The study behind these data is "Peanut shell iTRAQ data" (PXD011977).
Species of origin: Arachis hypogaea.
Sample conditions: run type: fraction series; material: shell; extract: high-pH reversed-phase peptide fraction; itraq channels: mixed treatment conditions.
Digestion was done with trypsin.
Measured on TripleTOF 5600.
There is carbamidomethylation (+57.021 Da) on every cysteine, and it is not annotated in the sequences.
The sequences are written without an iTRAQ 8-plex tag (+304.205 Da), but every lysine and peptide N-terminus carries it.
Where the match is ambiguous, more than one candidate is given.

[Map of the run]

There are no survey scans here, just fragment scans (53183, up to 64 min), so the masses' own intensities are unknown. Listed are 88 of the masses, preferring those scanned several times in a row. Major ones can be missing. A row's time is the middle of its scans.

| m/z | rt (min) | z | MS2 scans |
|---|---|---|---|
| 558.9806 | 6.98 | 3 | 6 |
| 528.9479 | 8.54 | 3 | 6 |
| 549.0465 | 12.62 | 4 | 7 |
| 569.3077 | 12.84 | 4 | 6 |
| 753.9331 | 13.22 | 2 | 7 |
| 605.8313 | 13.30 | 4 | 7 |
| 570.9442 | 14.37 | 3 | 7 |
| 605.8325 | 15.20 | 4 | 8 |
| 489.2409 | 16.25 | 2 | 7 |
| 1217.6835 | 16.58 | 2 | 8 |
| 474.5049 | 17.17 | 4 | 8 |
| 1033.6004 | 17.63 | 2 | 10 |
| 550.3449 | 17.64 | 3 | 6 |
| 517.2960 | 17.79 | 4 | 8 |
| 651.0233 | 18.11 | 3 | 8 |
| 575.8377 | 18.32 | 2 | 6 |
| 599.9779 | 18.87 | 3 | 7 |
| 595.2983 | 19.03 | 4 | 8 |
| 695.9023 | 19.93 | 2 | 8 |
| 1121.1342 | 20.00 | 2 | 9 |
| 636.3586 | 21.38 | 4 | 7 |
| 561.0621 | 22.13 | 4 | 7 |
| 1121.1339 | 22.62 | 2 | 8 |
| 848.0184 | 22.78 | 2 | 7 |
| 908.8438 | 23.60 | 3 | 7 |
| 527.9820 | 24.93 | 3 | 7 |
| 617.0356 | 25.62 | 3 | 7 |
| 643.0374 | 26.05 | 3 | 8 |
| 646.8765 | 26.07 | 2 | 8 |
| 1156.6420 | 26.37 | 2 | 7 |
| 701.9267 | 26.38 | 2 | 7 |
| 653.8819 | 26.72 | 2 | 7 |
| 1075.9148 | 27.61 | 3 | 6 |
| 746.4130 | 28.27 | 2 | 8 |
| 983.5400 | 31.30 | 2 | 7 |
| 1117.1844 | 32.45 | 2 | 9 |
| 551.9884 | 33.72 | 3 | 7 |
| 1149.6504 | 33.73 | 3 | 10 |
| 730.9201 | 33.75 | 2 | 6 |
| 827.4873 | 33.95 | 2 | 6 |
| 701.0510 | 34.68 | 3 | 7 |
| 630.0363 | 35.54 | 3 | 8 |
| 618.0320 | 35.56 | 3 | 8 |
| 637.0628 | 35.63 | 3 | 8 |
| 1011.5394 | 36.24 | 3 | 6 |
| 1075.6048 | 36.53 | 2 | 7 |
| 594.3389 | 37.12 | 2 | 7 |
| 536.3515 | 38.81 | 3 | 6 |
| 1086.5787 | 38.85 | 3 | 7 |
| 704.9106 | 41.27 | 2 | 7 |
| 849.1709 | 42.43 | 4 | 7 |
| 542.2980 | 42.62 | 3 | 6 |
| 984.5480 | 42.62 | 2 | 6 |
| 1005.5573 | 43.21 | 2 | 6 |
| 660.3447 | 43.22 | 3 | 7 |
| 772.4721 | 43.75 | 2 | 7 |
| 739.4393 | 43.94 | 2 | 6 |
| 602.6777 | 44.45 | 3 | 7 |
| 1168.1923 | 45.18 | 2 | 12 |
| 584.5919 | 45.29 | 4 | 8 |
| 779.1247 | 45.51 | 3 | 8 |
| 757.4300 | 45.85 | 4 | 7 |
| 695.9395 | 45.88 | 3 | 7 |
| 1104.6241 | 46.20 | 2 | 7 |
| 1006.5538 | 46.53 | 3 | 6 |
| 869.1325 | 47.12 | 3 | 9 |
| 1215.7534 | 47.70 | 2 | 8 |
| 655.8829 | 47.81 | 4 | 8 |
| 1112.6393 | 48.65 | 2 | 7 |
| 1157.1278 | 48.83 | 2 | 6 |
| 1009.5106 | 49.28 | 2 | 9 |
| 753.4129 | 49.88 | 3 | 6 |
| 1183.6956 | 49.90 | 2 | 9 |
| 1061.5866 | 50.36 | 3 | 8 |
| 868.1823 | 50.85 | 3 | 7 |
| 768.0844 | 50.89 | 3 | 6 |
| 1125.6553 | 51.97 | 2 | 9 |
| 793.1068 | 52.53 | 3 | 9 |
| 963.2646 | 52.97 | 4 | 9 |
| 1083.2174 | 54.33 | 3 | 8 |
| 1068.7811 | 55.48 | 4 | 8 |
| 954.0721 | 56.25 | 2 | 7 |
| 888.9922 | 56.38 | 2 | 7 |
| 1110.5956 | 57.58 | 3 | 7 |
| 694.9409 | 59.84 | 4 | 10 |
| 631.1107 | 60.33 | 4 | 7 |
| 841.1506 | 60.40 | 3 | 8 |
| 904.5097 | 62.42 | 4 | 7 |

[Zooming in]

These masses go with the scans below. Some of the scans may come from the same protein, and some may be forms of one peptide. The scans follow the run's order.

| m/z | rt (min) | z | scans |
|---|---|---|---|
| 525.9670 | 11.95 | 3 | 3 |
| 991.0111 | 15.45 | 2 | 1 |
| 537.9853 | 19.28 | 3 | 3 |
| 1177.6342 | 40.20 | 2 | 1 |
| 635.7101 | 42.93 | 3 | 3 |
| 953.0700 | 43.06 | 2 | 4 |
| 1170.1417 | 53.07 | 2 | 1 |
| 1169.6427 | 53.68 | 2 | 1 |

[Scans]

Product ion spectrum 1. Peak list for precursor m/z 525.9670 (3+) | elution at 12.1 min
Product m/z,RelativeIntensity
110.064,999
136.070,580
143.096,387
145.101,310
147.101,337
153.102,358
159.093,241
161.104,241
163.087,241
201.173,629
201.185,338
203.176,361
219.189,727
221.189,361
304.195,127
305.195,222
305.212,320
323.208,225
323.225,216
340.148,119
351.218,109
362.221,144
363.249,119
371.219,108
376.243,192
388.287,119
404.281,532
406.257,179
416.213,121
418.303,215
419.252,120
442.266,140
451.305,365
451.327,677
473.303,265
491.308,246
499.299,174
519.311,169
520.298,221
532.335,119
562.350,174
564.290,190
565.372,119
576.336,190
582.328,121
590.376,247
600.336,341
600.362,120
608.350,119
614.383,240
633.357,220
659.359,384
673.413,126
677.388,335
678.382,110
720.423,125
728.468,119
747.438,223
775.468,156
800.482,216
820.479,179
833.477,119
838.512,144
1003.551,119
Assigned peaks: y1 +K 451.327; y2 +Y 614.383; b1 +V 404.281; b2 +D 519.311; b3 +G 576.336; b4 +T 677.388; b6 +VG 833.477; b4-H2O 659.359; a2 491.308; precursor-NH3^3 520.298
Best hit: VDGTVGEYK
How sure: near certain, 99%

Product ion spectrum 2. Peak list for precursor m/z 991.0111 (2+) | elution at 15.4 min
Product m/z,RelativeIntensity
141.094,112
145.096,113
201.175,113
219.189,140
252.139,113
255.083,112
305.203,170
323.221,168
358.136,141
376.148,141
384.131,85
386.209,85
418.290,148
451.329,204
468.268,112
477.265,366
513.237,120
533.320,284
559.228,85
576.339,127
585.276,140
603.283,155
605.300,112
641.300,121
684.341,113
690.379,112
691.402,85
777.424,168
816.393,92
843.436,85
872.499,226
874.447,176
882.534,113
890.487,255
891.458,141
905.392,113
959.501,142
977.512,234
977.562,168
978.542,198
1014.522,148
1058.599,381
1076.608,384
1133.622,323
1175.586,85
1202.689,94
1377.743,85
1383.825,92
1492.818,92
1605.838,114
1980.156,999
Assigned peaks: y3 +QDN 376.148; y5 +NI 603.283; y9 905.392; b2 +GD 477.265; b3 +V 576.339; b4 +N 690.379; b5 +S 777.424; b6 +I 890.487; b7 +S 977.512; b8 +V 1076.608; b9 +G 1133.622; b14 1605.838; y3-H2O 358.136; y5-H2O 585.276; b6-H2O 872.499; b7-H2O 959.501; b8-H2O 1058.599; int GTNI 386.209
Best hit: GDVNSISVGSGTNIQDN
How sure: near certain, 99%

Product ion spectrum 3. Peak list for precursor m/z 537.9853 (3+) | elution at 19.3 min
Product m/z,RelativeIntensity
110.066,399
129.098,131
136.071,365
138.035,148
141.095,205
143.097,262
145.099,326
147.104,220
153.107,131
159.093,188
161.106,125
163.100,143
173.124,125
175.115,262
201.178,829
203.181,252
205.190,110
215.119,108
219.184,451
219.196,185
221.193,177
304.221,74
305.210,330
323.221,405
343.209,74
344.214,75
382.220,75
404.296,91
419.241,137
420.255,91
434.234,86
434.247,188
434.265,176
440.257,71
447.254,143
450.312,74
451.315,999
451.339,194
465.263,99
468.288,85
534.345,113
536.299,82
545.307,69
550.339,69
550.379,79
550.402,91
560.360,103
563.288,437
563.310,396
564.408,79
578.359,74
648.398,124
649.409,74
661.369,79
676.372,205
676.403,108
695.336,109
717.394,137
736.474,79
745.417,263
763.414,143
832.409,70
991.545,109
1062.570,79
Assigned peaks: y1 +K 451.315; y2 +V 550.379; b1 +E 434.247; b2 +E 563.288; b3 +L 676.372; b4 +S 763.414; b6 +LD 991.545; b7 +A 1062.570; b4-H2O 745.417; a3 648.398; whole tag 305.210
Best hit: EELSLDAVK
How sure: near certain, 99%

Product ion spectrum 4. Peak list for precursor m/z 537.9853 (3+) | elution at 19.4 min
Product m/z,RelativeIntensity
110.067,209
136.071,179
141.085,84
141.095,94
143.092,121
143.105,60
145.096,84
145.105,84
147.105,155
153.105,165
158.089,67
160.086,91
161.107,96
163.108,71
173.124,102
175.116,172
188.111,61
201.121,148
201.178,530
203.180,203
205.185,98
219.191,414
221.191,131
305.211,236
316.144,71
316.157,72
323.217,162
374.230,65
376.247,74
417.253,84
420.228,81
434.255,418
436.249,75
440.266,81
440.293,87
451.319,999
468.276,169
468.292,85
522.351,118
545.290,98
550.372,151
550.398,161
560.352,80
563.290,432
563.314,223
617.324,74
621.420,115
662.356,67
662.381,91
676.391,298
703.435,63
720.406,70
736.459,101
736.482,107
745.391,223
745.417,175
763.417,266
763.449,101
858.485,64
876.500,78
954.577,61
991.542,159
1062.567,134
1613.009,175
The same precursor as scan 3 and at about the same time. The peaks in common include scan 3's b1, b2, b4, b6, b7 and y1.
Assigned peaks: y1 +K 451.319; y3 +AV 621.420; y4 +D 736.459; b1 +E 434.255; b2 +E 563.290; b3 +L 676.391; b4 +S 763.417; b5 +L 876.500; b6 +D 991.542; b7 +A 1062.567; b2-H2O 545.290; b4-H2O 745.391; b5-H2O 858.485; whole tag 305.211
Best hit: EELSLDAVK
How sure: near certain, 99%

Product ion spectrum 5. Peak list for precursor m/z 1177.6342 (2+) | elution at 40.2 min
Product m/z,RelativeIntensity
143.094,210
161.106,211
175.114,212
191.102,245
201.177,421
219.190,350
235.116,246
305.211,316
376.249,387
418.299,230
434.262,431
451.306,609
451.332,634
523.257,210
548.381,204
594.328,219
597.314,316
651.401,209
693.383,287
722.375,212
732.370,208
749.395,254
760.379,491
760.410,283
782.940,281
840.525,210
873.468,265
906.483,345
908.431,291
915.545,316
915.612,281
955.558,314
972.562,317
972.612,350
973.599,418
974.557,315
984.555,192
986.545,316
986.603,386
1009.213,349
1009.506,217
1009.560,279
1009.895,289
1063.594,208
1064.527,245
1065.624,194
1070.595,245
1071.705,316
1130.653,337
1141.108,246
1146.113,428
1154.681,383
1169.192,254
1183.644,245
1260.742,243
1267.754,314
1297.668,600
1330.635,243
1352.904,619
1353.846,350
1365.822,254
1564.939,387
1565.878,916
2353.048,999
Assigned peaks: y4 840.525; y5 +D 955.558; b1 +A 376.249; b4 +M[+15.9949]GI 693.383; whole tag 305.211
Best hit: AM[+15.9949]GIMNSFINDIFEK
How sure: likely, 70%
Alternatives: AMGIM[+15.9949]NSFINDIFEK [long shot, 20%]

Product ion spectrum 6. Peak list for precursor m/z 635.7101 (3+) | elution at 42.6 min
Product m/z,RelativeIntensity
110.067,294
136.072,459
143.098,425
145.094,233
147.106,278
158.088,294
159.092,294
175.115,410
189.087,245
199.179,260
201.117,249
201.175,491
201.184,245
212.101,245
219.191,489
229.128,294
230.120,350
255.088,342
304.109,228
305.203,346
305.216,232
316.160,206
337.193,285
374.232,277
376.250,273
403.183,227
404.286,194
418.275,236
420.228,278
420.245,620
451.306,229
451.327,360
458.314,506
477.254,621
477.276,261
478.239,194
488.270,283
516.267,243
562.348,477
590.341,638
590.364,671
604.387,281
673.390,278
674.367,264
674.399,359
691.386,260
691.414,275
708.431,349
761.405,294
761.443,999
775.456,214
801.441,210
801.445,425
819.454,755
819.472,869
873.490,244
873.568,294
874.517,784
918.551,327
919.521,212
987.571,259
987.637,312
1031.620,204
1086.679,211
Assigned peaks: y1 +R 175.115; y4 +VLA 458.314; y6 +TD 674.367; y7 +S 761.405; y9 +LI 987.571; b1 +D 420.245; b2 +G 477.254; b3 +L 590.341; b4 +T 691.386; b5 +Q 819.454; b7 +VL 1031.620; y1-NH3 158.088; y2-NH3 229.128; b4-H2O 673.390; b5-H2O 801.441; a3 562.348; int STD 304.109
Best hit: DGLTQVLISTDVLAR
How sure: near certain, 99%

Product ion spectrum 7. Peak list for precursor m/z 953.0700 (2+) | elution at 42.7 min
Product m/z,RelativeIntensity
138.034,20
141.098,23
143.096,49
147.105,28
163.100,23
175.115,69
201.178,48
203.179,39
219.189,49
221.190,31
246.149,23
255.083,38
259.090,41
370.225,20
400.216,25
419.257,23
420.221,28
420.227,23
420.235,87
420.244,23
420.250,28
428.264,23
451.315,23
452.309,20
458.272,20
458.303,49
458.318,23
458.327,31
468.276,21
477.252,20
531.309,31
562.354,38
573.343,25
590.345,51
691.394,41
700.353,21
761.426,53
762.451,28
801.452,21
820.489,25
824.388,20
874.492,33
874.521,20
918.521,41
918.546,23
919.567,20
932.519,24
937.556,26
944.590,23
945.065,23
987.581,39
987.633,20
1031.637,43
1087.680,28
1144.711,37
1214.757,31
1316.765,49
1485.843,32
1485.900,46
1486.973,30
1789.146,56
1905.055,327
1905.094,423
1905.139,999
The same neutral mass as scan 6, in a different charge state and at about the same time. The peaks in common include scan 6's b1, b2, b3, b4, y1, y4 and y9.
Assigned peaks: y1 +R 175.115; y4 +VLA 458.303; y5 +D 573.343; y7 +ST 761.426; y8 +I 874.492; y9 +L 987.581; y14 1485.843; b1 +D 420.235; b2 +G 477.252; b3 +L 590.345; b4 +T 691.394; b6 +QV 918.521; b5-H2O 801.452; a3 562.354; precursor 1905.094
Best hit: DGLTQVLISTDVLAR
How sure: near certain, 99%

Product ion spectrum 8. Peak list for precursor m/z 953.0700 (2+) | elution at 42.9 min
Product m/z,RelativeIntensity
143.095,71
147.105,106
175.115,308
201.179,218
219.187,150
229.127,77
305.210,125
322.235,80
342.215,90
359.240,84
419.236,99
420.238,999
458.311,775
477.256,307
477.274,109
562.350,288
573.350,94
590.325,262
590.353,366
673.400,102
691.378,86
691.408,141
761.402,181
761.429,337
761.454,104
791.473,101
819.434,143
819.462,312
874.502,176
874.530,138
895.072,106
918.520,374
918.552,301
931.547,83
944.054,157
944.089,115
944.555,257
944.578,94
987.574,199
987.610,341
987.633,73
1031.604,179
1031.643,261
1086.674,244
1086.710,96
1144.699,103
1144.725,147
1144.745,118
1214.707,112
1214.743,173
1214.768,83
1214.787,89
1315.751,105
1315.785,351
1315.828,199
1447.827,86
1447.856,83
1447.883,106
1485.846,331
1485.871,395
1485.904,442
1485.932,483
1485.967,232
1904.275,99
The same precursor as scan 7 and at about the same time. Shared peaks include scan 7's b1, b2, b3, b6, y4, y8, y9 and y14.
Assigned peaks: y3 +LAR 359.240; y4 +V 458.311; y7 +STD 761.402; y8 +I 874.502; y9 +L 987.574; y11 +QV 1214.707; y12 +T 1315.751; y14 +GL 1485.871; b1 +D 420.238; b2 +G 477.256; b3 +L 590.353; b5 +TQ 819.462; b6 +V 918.520; b7 +L 1031.604; b8 +I 1144.699; y2-NH3 229.127; y3-NH3 342.215; a3 562.350; precursor-H2O^2 944.054; precursor-NH3^2 944.555; whole tag 305.210
Best hit: DGLTQVLISTDVLAR
How sure: near certain, 99%

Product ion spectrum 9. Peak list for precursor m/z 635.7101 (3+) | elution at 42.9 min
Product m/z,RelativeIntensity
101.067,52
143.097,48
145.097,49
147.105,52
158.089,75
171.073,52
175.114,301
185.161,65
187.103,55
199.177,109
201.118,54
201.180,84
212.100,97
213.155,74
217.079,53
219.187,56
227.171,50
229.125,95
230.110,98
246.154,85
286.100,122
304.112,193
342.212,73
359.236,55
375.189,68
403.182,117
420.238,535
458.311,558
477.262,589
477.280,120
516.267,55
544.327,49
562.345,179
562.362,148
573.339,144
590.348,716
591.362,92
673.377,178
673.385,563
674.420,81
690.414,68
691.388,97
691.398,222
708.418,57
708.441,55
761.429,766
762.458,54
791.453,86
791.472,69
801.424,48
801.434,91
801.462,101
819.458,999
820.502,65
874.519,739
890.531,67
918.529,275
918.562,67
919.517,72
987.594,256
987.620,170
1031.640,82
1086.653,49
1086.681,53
Same precursor as scan 6 and at about the same time. Recurring here: scan 6's b1, b2, b3, b4, b5 and y4.
Assigned peaks: y2 +AR 246.154; y3 +L 359.236; y4 +V 458.311; y5 +D 573.339; y7 +ST 761.429; y8 +I 874.519; y9 +L 987.594; y10 +V 1086.653; b1 +D 420.238; b2 +G 477.262; b3 +L 590.348; b4 +T 691.388; b5 +Q 819.458; b6 +V 918.529; y2-NH3 229.125; y3-NH3 342.212; b4-H2O 673.385; b5-H2O 801.434; a3 562.345; a6 890.531; int STDV 403.182
Best hit: DGLTQVLISTDVLAR
How sure: near certain, 99%

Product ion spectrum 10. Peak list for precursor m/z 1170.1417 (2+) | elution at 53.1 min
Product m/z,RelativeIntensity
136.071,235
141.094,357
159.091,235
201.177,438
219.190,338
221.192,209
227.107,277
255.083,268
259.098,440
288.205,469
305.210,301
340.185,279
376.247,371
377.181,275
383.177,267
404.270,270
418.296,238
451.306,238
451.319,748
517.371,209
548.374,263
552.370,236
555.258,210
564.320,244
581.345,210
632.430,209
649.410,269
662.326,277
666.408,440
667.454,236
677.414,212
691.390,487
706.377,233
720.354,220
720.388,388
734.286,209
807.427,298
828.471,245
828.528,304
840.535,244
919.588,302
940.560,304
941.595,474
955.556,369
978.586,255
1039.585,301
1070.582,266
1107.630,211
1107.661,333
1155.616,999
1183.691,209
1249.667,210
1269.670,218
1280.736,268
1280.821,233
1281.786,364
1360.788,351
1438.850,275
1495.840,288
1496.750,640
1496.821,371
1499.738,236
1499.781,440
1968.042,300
Assigned peaks: y1 +K 451.319; y4 +IFE 840.535; y5 +D 955.556; y6 +N[+0.9840] 1070.582; y7 +I 1183.691; b1 +A 376.247; b3 +MG 564.320; b4 +I 677.414; b9 1269.670; b11 +N[+0.9840]D 1499.738; a4 649.410
Best hit: AMGIMNSFIN[+0.9840]DIFEK
How sure: toss-up, 60%

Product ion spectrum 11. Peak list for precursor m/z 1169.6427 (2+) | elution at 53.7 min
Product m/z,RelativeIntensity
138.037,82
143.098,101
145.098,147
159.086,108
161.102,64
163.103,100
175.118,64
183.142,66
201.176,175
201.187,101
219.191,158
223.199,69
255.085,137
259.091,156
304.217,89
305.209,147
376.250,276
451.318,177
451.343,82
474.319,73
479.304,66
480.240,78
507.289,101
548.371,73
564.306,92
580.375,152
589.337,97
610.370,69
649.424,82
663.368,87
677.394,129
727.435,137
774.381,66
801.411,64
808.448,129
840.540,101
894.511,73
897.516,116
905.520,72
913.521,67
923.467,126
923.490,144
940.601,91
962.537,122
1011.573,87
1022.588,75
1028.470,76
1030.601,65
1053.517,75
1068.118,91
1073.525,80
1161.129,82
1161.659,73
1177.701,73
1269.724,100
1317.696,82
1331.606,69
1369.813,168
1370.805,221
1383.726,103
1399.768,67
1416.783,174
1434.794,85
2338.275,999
Assigned peaks: y1 +K 451.318; y3 +FE 727.435; y9 1416.783; b1 +A 376.250; b2 +M 507.289; b3 +G 564.306; b4 +I 677.394; b5 +M 808.448; b10 1383.726; y9-NH3 1399.768; a2 479.304; precursor-NH3^2 1161.129
Best hit: AMGIMNSFINDIFEK
How sure: near certain, 99%

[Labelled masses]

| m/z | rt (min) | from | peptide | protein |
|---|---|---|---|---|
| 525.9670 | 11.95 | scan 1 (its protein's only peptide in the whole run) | VDGTVGEYK | Long-chain-fatty-acid--CoA ligase (A0A444Z7I1) (rests on one peptide) |
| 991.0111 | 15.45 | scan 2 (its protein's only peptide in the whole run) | GDVNSISVGSGTNIQDN | Gamma carbonic anhydrase 1 (A0A444YWV3) (rests on one peptide) |
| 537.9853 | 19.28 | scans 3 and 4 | EELSLDAVK | RNA helicase (A0A445E6Z9) |
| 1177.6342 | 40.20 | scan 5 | AM[+15.9949]GIMNSFINDIFEK (site uncertain) | Histone H2B (A0A445ESG0) |
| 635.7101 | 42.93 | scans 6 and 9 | DGLTQVLISTDVLAR | RNA helicase (A0A445E6Z9) |
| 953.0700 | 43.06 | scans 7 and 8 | DGLTQVLISTDVLAR | RNA helicase (A0A445E6Z9) |
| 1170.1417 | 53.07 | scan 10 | AMGIMNSFIN[+0.9840]DIFEK (uncertain) | Histone H2B (A0A445ESG0), if the peptide is right |
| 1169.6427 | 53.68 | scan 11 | AMGIMNSFINDIFEK | Histone H2B (A0A445ESG0) |

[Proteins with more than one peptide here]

- Scans 3, 4, 6, 7, 8 and 9: 2 peptides of RNA helicase (Ahy_A02g005555, A0A445E6Z9). These scans cover residues 345-353 and 428-442 of its 538 residues.